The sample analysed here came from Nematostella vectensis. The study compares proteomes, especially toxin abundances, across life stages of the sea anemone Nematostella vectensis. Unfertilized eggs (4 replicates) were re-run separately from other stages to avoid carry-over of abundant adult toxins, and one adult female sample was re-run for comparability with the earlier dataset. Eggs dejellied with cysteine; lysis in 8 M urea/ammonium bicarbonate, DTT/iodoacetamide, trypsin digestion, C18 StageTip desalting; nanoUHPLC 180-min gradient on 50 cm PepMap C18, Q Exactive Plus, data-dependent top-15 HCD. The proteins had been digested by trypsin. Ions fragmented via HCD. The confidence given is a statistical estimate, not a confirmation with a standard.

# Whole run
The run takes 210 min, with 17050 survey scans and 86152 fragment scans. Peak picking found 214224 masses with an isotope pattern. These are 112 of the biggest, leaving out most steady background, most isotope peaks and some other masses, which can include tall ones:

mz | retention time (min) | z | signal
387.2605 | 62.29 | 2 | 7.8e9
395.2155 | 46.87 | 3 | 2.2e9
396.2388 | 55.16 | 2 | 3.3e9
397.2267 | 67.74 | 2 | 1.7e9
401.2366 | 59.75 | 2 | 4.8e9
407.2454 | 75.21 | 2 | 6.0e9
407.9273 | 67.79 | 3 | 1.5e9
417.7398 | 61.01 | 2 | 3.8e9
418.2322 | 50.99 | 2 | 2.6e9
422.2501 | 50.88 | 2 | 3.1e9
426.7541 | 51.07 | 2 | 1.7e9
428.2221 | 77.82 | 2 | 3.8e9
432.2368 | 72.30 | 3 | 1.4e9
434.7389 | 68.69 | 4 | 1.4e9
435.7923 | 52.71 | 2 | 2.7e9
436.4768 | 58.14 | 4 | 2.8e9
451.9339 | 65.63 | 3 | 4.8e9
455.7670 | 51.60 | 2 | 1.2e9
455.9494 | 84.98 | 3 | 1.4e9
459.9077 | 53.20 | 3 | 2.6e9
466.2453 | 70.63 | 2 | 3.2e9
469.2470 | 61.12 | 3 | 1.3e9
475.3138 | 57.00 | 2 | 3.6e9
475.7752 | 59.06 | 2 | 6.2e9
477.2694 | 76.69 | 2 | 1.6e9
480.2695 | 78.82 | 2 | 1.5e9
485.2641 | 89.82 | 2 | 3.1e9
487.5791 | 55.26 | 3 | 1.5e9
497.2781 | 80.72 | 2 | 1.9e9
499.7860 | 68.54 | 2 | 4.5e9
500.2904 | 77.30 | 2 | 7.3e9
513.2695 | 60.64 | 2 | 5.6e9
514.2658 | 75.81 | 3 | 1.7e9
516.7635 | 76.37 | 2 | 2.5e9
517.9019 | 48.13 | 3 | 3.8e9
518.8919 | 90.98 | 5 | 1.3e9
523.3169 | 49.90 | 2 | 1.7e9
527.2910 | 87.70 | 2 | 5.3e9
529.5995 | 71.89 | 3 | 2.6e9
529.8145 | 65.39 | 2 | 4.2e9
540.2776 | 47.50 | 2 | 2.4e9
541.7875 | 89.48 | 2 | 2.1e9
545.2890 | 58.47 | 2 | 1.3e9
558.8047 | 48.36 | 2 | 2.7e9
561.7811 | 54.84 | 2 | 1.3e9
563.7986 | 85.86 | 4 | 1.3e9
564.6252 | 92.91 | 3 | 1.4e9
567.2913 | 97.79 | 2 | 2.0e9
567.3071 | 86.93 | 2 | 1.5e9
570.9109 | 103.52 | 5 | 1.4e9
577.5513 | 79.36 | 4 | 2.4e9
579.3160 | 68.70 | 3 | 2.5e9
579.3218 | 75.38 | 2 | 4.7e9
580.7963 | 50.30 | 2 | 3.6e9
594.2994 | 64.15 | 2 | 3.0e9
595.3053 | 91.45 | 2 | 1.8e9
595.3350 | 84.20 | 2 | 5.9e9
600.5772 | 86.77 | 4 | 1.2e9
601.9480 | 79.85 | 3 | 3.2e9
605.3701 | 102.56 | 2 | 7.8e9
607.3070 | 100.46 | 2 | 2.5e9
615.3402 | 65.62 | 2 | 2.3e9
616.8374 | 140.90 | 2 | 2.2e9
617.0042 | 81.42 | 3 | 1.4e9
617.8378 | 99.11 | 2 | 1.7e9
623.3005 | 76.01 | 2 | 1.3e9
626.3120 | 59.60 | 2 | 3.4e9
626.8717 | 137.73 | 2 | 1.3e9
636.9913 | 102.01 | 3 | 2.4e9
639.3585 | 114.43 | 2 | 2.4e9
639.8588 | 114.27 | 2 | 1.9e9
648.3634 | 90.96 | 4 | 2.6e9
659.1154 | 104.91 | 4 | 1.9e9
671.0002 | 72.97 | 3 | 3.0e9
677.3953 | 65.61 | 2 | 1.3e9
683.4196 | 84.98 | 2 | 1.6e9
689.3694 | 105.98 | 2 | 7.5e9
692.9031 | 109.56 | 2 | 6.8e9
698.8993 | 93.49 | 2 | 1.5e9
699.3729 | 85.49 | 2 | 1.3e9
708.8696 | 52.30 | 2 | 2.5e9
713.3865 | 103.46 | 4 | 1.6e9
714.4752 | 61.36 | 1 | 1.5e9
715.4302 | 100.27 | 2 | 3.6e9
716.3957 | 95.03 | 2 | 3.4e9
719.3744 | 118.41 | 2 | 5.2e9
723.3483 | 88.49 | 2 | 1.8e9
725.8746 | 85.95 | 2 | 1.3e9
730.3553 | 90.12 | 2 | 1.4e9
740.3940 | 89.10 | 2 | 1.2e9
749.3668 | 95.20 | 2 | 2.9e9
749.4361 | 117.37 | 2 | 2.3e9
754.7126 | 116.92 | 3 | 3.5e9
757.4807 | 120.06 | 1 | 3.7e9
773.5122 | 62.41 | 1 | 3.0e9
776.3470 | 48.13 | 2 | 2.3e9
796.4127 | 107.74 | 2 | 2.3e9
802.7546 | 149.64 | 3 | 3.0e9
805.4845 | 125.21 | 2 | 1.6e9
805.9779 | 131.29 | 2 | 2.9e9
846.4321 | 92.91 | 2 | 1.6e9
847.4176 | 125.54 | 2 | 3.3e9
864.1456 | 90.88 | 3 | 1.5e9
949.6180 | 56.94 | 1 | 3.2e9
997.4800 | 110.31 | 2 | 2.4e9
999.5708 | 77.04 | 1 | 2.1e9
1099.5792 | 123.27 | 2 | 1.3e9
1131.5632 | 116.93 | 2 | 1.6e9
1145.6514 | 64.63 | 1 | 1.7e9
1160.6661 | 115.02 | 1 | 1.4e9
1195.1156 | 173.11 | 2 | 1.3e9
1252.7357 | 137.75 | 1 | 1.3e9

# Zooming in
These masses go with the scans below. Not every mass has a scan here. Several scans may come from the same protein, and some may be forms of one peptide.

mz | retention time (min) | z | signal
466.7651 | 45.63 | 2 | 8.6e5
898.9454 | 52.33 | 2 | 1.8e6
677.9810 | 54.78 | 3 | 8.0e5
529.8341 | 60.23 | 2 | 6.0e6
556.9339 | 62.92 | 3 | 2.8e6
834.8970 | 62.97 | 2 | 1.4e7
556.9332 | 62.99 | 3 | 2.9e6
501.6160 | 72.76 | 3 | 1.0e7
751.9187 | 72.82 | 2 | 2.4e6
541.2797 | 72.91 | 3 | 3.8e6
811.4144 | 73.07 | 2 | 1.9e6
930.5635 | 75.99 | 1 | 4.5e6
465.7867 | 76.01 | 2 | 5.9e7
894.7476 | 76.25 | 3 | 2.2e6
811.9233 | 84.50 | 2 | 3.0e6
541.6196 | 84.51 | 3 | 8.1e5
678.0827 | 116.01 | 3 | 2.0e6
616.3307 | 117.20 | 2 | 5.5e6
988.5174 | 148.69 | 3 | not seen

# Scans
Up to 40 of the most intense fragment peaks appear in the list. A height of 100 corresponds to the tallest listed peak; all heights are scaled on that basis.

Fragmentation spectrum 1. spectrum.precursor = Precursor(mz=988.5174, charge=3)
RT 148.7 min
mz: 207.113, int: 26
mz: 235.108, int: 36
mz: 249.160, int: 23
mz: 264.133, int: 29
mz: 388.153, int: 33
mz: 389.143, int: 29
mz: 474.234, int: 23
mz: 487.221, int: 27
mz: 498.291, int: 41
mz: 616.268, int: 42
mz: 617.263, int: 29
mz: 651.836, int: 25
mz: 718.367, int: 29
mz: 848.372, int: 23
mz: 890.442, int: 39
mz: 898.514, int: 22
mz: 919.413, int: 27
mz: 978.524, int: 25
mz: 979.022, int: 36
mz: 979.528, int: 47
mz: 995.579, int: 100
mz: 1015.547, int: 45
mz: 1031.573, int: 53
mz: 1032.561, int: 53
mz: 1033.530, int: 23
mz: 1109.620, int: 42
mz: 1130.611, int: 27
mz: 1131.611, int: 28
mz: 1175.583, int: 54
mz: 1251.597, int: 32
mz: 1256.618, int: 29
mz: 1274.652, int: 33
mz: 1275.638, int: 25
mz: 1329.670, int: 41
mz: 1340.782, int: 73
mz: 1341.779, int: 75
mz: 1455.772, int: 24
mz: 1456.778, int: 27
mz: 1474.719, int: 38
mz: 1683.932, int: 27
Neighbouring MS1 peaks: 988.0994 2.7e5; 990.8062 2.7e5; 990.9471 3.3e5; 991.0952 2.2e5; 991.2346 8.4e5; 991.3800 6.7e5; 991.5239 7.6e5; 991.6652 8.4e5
Rank 1: QYGLALLNAADLMIGSPTVLANSDVEER at M+3 (confidence 55%)
Fragment ions:
- 848.372: y7
- 919.413: y8
- 1329.670: y12
- 1015.547: b10
- 264.133: a2

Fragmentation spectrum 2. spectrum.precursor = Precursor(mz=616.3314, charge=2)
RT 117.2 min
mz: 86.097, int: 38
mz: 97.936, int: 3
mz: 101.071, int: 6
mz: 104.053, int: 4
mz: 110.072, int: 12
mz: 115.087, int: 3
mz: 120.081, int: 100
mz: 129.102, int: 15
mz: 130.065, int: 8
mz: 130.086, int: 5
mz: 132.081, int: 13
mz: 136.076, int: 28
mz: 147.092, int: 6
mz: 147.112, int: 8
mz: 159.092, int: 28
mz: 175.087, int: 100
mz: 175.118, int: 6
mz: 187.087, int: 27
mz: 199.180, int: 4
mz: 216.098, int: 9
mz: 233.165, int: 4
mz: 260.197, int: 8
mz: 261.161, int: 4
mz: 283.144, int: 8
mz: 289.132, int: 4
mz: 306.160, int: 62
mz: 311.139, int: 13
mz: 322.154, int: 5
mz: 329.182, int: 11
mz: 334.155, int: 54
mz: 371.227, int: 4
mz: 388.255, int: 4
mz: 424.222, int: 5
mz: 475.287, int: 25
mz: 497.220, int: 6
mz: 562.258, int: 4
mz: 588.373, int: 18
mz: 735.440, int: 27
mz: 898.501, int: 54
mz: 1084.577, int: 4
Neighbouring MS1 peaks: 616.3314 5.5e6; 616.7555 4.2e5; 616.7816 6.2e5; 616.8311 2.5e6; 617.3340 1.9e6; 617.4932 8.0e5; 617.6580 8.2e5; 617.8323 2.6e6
Rank 1: FWYFISQLK (confidence 99%)
Fragment ions:
- 147.112: y1
- 260.197: y2
- 388.255: y3
- 475.287: y4
- 588.373: y5
- 735.440: y6
- 898.501: y7
- 1084.577: y8
- 334.155: b2
- 497.220: b3
- 129.102: y1-H2O
- 130.086: y1-NH3
- 371.227: y3-NH3
- 306.160: a2
- 216.098: int SQ
- 233.165: int FI-CO
- 261.161: int FI
- 283.144: int YF-CO
- 311.139: int YF
- 329.182: int ISQ
- 424.222: int YFI
- 86.097: imm. L/I
- 101.071: imm. Q
- 120.081: imm. F
- 136.076: imm. Y
- 159.092: imm. W

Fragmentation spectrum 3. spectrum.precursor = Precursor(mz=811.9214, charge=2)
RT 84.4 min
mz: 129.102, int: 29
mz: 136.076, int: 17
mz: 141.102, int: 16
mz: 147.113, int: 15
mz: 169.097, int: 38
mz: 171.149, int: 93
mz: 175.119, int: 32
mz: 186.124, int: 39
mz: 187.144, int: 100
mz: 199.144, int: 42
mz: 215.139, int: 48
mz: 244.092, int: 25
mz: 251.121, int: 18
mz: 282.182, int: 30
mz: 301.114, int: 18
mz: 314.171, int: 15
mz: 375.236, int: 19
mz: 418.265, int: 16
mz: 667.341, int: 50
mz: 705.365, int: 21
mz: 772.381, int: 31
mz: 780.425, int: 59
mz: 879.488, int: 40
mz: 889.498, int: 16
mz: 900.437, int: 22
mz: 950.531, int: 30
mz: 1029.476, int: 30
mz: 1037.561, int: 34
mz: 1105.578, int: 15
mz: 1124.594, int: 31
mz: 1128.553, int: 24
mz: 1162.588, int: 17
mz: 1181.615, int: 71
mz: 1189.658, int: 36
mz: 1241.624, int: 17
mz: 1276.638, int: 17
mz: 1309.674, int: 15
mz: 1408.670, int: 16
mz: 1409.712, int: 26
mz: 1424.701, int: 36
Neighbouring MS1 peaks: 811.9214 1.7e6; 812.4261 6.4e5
Rank 1: VVDQGSSAVLYESLR (confidence 99%)
Fragment ions:
- 175.119: y1
- 375.236: y3
- 667.341: y5
- 780.425: y6
- 879.488: y7
- 950.531: y8
- 1037.561: y9
- 1124.594: y10
- 1181.615: y11
- 1309.674: y12
- 1424.701: y13
- 199.144: b2
- 314.171: b3
- 171.149: a2
- 244.092: int DQ
- 301.114: int DQG
- 136.076: imm. Y

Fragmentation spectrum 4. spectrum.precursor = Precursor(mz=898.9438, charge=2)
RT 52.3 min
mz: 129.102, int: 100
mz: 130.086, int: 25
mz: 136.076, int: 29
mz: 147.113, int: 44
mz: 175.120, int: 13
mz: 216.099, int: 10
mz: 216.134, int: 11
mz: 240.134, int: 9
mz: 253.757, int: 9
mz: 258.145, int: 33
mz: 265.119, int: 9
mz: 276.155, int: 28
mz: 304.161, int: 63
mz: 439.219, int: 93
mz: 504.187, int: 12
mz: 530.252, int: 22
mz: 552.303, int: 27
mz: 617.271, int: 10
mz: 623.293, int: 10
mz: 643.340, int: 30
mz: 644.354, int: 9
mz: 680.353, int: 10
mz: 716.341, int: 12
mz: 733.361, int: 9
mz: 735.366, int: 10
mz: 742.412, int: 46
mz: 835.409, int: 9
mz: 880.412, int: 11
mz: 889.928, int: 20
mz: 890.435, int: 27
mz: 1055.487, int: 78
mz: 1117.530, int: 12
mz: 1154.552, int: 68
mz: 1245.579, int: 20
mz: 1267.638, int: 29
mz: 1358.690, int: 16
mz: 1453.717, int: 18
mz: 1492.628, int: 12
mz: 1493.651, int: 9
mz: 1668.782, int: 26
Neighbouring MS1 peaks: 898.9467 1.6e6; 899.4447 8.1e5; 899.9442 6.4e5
Rank 1: KSQGEIVSC[Carbamidomethyl]QQIYEK (confidence 99%)
Fragment ions:
- 147.113: y1
- 276.155: y2
- 439.219: y3
- 552.303: y4
- 680.353: y5
- 1055.487: y8
- 1154.552: y9
- 1267.638: y10
- 1453.717: y12
- 1668.782: y14
- 216.134: b2
- 530.252: b5
- 643.340: b6
- 742.412: b7
- 1117.530: b10
- 1245.579: b11
- 623.293: b11++
- 1358.690: b12
- 129.102: y1-H2O
- 130.086: y1-NH3
- 258.145: y2-H2O
- 889.928: precursor-H2O++
- 890.435: precursor-NH3++
- 216.099: int SQ
- 504.187: int SC[Carbamidomethyl]QQ
- 136.076: imm. Y

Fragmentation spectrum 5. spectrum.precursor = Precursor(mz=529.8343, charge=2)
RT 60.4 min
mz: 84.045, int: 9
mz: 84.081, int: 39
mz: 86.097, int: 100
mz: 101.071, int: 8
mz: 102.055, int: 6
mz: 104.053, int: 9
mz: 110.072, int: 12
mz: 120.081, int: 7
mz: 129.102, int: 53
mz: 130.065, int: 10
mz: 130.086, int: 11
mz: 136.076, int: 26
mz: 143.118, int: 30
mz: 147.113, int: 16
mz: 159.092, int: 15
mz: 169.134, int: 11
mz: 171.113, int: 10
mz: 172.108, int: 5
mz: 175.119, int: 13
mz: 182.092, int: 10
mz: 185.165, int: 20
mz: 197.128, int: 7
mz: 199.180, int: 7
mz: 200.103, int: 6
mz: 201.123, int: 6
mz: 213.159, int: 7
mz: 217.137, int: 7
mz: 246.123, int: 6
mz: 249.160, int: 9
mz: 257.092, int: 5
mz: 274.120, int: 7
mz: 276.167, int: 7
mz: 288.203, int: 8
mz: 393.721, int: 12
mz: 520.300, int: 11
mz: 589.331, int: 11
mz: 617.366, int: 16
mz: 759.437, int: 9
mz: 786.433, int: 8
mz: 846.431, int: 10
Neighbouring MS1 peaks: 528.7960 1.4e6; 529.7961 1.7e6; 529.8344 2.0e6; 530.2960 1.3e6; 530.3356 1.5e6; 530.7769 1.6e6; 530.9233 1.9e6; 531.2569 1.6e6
Rank 1: KLTVPPLYK (confidence 90%)
Fragment ions:
- 147.113: y1
- 617.366: y5
- 129.102: y1-H2O
- 130.086: y1-NH3
- 84.081: imm. K-NH3
- 86.097: imm. L/I
- 136.076: imm. Y

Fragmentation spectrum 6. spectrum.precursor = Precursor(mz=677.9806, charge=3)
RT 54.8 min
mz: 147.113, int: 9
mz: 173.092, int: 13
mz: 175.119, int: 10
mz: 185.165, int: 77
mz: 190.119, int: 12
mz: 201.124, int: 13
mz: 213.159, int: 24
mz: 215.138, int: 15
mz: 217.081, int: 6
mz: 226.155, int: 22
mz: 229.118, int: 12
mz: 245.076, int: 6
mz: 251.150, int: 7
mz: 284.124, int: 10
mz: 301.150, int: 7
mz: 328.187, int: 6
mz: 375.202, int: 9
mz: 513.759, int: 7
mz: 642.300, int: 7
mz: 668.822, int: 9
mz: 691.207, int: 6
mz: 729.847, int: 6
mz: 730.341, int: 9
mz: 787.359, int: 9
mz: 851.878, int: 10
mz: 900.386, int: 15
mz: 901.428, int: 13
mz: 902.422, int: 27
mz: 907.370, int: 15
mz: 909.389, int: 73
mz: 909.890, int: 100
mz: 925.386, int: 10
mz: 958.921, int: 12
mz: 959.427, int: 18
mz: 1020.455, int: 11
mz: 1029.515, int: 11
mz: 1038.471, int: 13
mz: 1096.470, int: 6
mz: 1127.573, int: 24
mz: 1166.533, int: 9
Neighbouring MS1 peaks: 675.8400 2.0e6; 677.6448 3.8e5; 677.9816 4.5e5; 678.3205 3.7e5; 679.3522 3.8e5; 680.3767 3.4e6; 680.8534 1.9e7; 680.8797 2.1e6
Rank 1: LVDEDDDTPKPYTSSGYK at M+2 (confidence 99%)
Fragment ions:
- 147.113: y1
- 642.300: y6
- 902.422: y8
- 1127.573: y10
- 729.847: y13++
- 787.359: y14++
- 851.878: y15++
- 909.389: y16++
- 958.921: y17++
- 213.159: b2
- 328.187: b3
- 900.386: y16-H2O++
- 185.165: a2
- 217.081: int DT
- 226.155: int PK
- 245.076: int DE
- 909.890: y16++ isotope
- 959.427: y17++ isotope

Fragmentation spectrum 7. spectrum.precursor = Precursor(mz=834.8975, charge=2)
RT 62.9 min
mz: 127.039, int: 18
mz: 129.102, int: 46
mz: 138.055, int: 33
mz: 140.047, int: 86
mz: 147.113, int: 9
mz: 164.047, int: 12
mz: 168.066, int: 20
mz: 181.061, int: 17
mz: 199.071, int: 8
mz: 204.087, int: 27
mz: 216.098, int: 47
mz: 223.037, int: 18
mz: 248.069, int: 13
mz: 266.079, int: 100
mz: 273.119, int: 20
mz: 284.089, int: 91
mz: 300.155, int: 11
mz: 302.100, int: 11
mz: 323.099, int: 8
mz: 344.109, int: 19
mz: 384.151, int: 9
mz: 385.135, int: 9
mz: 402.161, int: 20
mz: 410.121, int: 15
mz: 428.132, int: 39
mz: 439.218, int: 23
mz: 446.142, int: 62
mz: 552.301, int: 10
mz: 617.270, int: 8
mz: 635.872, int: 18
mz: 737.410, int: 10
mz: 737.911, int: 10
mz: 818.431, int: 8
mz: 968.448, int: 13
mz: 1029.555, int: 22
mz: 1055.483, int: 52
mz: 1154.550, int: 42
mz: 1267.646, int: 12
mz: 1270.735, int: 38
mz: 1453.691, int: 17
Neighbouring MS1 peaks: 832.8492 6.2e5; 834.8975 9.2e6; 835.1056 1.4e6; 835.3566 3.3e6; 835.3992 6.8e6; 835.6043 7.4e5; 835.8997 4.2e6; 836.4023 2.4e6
Against scan 4, the neutral mass is about 128.09 Da lighter. Recurring here: that scan's y1, y3, y4, y8, y9, y10 and y12. Shifted by that mass: scan 4's b5 to 402.161 (b4 here).
Rank 1: SQGEIVSC[Carbamidomethyl]QQIYEK (confidence 99%)
Fragment ions:
- 147.113: y1
- 439.218: y3
- 552.301: y4
- 968.448: y7
- 1055.483: y8
- 1154.550: y9
- 1267.646: y10
- 1453.691: y12
- 216.098: b2
- 273.119: b3
- 402.161: b4
- 129.102: y1-H2O
- 199.071: b2-NH3
- 384.151: b4-H2O
- 385.135: b4-NH3
- 300.155: int GEI

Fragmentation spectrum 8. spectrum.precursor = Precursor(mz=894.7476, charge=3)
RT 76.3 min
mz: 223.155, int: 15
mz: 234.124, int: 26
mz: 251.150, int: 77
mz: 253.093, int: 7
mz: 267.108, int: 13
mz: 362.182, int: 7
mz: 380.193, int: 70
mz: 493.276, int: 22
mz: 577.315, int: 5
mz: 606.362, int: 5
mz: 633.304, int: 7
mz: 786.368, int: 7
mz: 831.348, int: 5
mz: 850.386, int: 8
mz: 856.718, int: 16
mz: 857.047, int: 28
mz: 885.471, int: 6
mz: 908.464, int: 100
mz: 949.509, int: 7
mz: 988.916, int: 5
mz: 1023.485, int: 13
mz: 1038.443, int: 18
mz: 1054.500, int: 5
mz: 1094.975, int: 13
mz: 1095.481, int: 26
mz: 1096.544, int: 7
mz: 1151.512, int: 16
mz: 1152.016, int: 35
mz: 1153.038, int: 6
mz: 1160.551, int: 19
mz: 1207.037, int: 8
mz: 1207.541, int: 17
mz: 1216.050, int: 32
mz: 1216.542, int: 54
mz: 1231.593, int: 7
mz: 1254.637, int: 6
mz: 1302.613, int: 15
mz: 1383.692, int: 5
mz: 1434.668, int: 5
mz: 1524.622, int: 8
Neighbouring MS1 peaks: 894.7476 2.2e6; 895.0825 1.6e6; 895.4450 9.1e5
Rank 1: IHEILTC[Carbamidomethyl]DEHMAAHDPYAGLMTR at M+1 (confidence 99%)
Fragment ions:
- 577.315: y5
- 908.464: y8
- 1023.485: y9
- 1160.551: y10
- 1231.593: y11
- 1302.613: y12
- 850.386: y15++
- 1038.443: y18++
- 1094.975: y19++
- 1151.512: y20++
- 1216.050: y21++
- 856.718: y22+++
- 251.150: b2
- 380.193: b3
- 493.276: b4
- 606.362: b5
- 1207.037: y21-H2O++
- 1207.541: y21-NH3++
- 362.182: b3-H2O
- 223.155: a2
- 253.093: int HD
- 267.108: int HE
- 633.304: int PYAGLM
- 857.047: y22+++ isotope
- 1095.481: y19++ isotope
- 1152.016: y20++ isotope
- 1216.542: y21++ isotope

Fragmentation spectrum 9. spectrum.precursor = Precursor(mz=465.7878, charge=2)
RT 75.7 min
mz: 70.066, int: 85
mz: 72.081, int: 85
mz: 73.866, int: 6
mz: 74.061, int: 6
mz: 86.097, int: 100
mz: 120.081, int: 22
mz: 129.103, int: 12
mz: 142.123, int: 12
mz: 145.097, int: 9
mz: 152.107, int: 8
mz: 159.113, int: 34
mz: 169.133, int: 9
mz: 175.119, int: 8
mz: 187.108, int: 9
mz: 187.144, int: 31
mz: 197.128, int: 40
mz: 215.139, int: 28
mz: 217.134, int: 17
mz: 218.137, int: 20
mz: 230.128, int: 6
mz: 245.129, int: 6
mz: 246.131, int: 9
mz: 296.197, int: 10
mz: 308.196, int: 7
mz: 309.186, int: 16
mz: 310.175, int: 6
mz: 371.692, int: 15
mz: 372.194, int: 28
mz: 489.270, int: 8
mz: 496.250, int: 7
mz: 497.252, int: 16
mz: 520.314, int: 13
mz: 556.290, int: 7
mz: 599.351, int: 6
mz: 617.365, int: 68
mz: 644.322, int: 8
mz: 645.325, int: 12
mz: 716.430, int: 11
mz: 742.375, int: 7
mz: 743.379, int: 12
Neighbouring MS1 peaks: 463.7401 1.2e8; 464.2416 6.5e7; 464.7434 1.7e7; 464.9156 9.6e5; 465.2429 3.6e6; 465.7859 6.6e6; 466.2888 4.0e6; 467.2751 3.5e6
Rank 1: LTVPPLYK (confidence 99%)
Fragment ions:
- 310.175: y2
- 520.314: y4
- 617.365: y5
- 309.186: y5++
- 716.430: y6
- 215.139: b2
- 129.103: y1-H2O
- 197.128: b2-H2O
- 296.197: b3-H2O
- 187.144: a2
- 308.196: int PPL
- 70.066: imm. P
- 72.081: imm. V
- 74.061: imm. T
- 86.097: imm. L/I

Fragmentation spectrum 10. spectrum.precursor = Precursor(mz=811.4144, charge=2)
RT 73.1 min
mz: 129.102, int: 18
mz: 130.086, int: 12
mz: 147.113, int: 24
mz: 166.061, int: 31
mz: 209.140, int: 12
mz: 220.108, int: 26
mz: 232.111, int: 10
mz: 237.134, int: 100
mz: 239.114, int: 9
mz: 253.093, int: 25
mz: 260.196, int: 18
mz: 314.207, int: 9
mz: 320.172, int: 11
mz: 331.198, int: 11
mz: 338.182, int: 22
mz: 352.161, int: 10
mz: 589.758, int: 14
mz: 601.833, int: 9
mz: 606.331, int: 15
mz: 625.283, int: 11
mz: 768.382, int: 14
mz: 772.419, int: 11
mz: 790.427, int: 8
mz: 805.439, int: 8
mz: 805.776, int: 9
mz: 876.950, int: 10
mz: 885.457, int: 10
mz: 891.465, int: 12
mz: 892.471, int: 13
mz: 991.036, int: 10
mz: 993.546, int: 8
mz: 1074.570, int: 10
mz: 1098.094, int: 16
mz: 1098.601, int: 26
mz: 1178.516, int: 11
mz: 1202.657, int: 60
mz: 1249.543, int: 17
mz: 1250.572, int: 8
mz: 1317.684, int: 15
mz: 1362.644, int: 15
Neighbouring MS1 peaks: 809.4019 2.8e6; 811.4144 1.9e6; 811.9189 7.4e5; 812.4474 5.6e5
Rank 1: RPYSPAFEDDAIIK (confidence 90%)
Fragment ions:
- 147.113: y1
- 260.196: y2
- 1178.516: b10
- 589.758: b10++
- 1249.543: b11
- 625.283: b11++
- 1362.644: b12
- 129.102: y1-H2O
- 130.086: y1-NH3
- 237.134: b2-NH3

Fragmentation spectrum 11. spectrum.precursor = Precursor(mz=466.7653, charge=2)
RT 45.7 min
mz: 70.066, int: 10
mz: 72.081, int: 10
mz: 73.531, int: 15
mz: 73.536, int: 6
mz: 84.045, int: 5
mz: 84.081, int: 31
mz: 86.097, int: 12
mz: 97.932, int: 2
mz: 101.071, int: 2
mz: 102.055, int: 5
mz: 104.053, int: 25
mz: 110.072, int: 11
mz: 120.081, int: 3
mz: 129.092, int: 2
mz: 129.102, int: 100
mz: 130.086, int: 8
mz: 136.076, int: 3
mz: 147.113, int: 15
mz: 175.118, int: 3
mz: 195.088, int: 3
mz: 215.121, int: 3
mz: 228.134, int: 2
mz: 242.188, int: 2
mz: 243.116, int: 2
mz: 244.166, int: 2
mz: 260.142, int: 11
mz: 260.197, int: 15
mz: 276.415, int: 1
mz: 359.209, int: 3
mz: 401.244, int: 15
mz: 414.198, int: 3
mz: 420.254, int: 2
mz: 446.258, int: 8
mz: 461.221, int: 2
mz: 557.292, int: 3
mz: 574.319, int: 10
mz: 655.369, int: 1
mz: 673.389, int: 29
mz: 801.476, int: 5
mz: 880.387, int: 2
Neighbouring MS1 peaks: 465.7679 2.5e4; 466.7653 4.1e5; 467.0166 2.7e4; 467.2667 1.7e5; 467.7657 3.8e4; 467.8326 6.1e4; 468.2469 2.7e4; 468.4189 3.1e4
Rank 1: MKVQGELK (confidence 99%)
Fragment ions:
- 147.113: y1
- 260.197: y2
- 446.258: y4
- 574.319: y5
- 673.389: y6
- 801.476: y7
- 401.244: y7++
- 260.142: b2
- 359.209: b3
- 129.102: y1-H2O
- 130.086: y1-NH3
- 242.188: y2-H2O
- 215.121: y4-NH3++
- 557.292: y5-NH3
- 243.116: b2-NH3
- 228.134: int VQ
- 414.198: int VQGE
- 72.081: imm. V
- 84.045: imm. E-H2O
- 84.081: imm. K-NH3
- 86.097: imm. L/I
- 101.071: imm. Q
- 102.055: imm. E
- 104.053: imm. M

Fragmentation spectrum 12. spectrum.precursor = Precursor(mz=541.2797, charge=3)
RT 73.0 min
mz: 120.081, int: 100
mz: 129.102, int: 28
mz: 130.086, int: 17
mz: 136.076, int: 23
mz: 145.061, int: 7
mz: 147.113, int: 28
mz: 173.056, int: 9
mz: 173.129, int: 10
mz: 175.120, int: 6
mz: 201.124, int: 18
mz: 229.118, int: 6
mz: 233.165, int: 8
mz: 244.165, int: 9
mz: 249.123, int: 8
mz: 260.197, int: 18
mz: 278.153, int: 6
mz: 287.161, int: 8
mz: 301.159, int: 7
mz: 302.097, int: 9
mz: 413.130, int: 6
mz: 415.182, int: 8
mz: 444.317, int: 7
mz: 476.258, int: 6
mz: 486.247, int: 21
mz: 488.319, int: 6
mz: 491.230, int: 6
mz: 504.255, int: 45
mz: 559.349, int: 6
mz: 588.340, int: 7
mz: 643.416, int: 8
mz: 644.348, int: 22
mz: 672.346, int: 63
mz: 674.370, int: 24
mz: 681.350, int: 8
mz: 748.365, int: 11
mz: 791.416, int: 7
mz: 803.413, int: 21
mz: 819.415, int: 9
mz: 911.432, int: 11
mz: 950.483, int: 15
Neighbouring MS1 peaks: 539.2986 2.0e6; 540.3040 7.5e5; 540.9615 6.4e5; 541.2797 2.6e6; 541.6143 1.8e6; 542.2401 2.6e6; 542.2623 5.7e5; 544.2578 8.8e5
Rank 1: RPYSPAFEDDAIIK (confidence 99%)
Fragment ions:
- 147.113: y1
- 260.197: y2
- 444.317: y4
- 559.349: y5
- 674.370: y6
- 803.413: y7
- 950.483: y8
- 504.255: b4
- 301.159: b5++
- 672.346: b6
- 819.415: b7
- 129.102: y1-H2O
- 130.086: y1-NH3
- 486.247: b4-H2O
- 476.258: a4
- 644.348: a6
- 791.416: a7
- 302.097: int DDA
- 415.182: int DDAI
- 120.081: imm. F
- 136.076: imm. Y

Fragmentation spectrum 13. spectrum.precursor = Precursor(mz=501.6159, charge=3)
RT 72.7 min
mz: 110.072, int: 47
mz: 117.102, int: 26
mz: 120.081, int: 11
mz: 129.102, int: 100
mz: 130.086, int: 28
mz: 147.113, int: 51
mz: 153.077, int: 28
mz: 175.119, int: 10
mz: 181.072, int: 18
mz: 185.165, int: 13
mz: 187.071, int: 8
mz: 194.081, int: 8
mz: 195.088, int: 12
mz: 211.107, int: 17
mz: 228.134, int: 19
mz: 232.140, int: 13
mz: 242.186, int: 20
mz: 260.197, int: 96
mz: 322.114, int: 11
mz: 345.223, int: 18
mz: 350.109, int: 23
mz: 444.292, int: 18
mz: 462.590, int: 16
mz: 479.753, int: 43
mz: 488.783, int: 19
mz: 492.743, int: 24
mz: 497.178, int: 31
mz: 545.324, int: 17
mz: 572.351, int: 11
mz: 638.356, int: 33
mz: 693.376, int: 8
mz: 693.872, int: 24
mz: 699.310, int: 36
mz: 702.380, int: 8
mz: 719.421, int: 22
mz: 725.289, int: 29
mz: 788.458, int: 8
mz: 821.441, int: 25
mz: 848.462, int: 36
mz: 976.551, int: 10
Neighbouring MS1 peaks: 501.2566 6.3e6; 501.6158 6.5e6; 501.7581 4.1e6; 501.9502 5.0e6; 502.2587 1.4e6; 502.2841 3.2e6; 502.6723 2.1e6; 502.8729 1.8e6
Rank 1: VQGELKEFQVIGR (confidence 99%)
Fragment ions:
- 175.119: y1
- 232.140: y2
- 345.223: y3
- 444.292: y4
- 572.351: y5
- 719.421: y6
- 848.462: y7
- 976.551: y8
- 488.783: y8++
- 545.324: y9++
- 638.356: y11++
- 702.380: y12++
- 228.134: b2
- 693.376: y12-H2O++
- 693.872: y12-NH3++
- 211.107: b2-NH3
- 120.081: imm. F

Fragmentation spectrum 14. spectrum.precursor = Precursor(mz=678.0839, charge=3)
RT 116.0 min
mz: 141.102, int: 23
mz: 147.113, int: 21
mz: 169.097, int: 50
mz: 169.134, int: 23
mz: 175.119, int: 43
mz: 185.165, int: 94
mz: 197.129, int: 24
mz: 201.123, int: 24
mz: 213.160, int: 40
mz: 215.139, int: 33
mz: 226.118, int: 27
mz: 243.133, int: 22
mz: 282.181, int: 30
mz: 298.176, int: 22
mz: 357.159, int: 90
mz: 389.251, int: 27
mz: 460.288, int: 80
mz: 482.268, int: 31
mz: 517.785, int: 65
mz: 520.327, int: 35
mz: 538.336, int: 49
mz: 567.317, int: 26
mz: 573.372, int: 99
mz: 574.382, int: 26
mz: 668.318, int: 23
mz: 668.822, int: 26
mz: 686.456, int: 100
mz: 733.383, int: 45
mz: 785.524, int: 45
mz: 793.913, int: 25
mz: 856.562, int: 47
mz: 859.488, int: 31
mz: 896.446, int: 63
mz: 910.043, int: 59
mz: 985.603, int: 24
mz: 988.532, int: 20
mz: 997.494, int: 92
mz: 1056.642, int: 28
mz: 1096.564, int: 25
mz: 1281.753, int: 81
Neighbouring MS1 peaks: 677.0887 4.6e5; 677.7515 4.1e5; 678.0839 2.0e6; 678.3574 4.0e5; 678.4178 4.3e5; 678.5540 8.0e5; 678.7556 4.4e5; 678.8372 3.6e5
Rank 1: VLPALKQPQAEAVLLALTR at M+1 (confidence 99%)
Fragment ions:
- 175.119: y1
- 389.251: y3
- 460.288: y4
- 573.372: y5
- 686.456: y6
- 785.524: y7
- 856.562: y8
- 985.603: y9
- 1056.642: y10
- 1281.753: y12
- 910.043: y17++
- 213.160: b2
- 185.165: a2
- 141.102: int PA-CO
- 169.097: int PA
- 197.129: int LT-H2O
- 215.139: int LT
- 226.118: int QP
- 282.181: int LPA
- 538.336: int PALKQ

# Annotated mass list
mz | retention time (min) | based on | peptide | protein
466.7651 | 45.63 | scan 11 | MKVQGELK | 60S ribosomal protein L18a (A7RW50)
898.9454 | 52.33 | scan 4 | KSQGEIVSC[Carbamidomethyl]QQIYEK | 60S ribosomal protein L18a (A7RW50)
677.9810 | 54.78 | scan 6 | LVDEDDDTPKPYTSSGYK at M+2 | G-protein coupled receptors family 1 profile domain-containing protein (A7SDA7)
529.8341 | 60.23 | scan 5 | KLTVPPLYK | 60S ribosomal protein L18a (A7RW50)
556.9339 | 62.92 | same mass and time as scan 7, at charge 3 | SQGEIVSC[Carbamidomethyl]QQIYEK | 60S ribosomal protein L18a (A7RW50)
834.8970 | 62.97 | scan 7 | SQGEIVSC[Carbamidomethyl]QQIYEK | 60S ribosomal protein L18a (A7RW50)
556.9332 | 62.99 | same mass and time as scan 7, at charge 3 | SQGEIVSC[Carbamidomethyl]QQIYEK | 60S ribosomal protein L18a (A7RW50)
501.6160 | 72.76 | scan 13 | VQGELKEFQVIGR | 60S ribosomal protein L18a (A7RW50)
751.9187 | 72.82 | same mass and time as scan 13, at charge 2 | VQGELKEFQVIGR | 60S ribosomal protein L18a (A7RW50)
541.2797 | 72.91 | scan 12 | RPYSPAFEDDAIIK | G-protein coupled receptors family 1 profile domain-containing protein (A7SDA7)
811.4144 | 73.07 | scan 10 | RPYSPAFEDDAIIK | G-protein coupled receptors family 1 profile domain-containing protein (A7SDA7)
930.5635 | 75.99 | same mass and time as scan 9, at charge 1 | LTVPPLYK | 60S ribosomal protein L18a (A7RW50)
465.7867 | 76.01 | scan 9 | LTVPPLYK | 60S ribosomal protein L18a (A7RW50)
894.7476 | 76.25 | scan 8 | IHEILTC[Carbamidomethyl]DEHMAAHDPYAGLMTR at M+1 | G-protein coupled receptors family 1 profile domain-containing protein (A7SDA7)
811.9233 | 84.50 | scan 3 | VVDQGSSAVLYESLR | G-protein coupled receptors family 1 profile domain-containing protein (A7SDA7)
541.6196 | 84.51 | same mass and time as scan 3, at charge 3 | VVDQGSSAVLYESLR | G-protein coupled receptors family 1 profile domain-containing protein (A7SDA7)
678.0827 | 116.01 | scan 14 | VLPALKQPQAEAVLLALTR at M+1 | G-protein coupled receptors family 1 profile domain-containing protein (A7SDA7)
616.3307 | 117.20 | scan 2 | FWYFISQLK | 60S ribosomal protein L18a (A7RW50)
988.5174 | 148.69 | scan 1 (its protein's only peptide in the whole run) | QYGLALLNAADLMIGSPTVLANSDVEER at M+3 (uncertain) | Aspartate dehydrogenase domain-containing protein (A7S563), if the peptide is right (rests on one peptide)

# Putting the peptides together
- Scans 2, 4, 5, 7, 9, 11 and 13: 7 peptides of 60S ribosomal protein L18a (NEMVEDRAFT_v1g163400, A7RW50). These scans cover residues 1-15, 21-29, 44-52 and 56-70 of its 176 residues.
- Scans 3, 6, 8, 10, 12 and 14: 5 peptides of G-protein coupled receptors family 1 profile domain-containing protein (NEMVEDRAFT_v1g244471, A7SDA7). These scans cover residues 110-127, 193-206, 446-468, 666-684 and 709-723 of its 975 residues.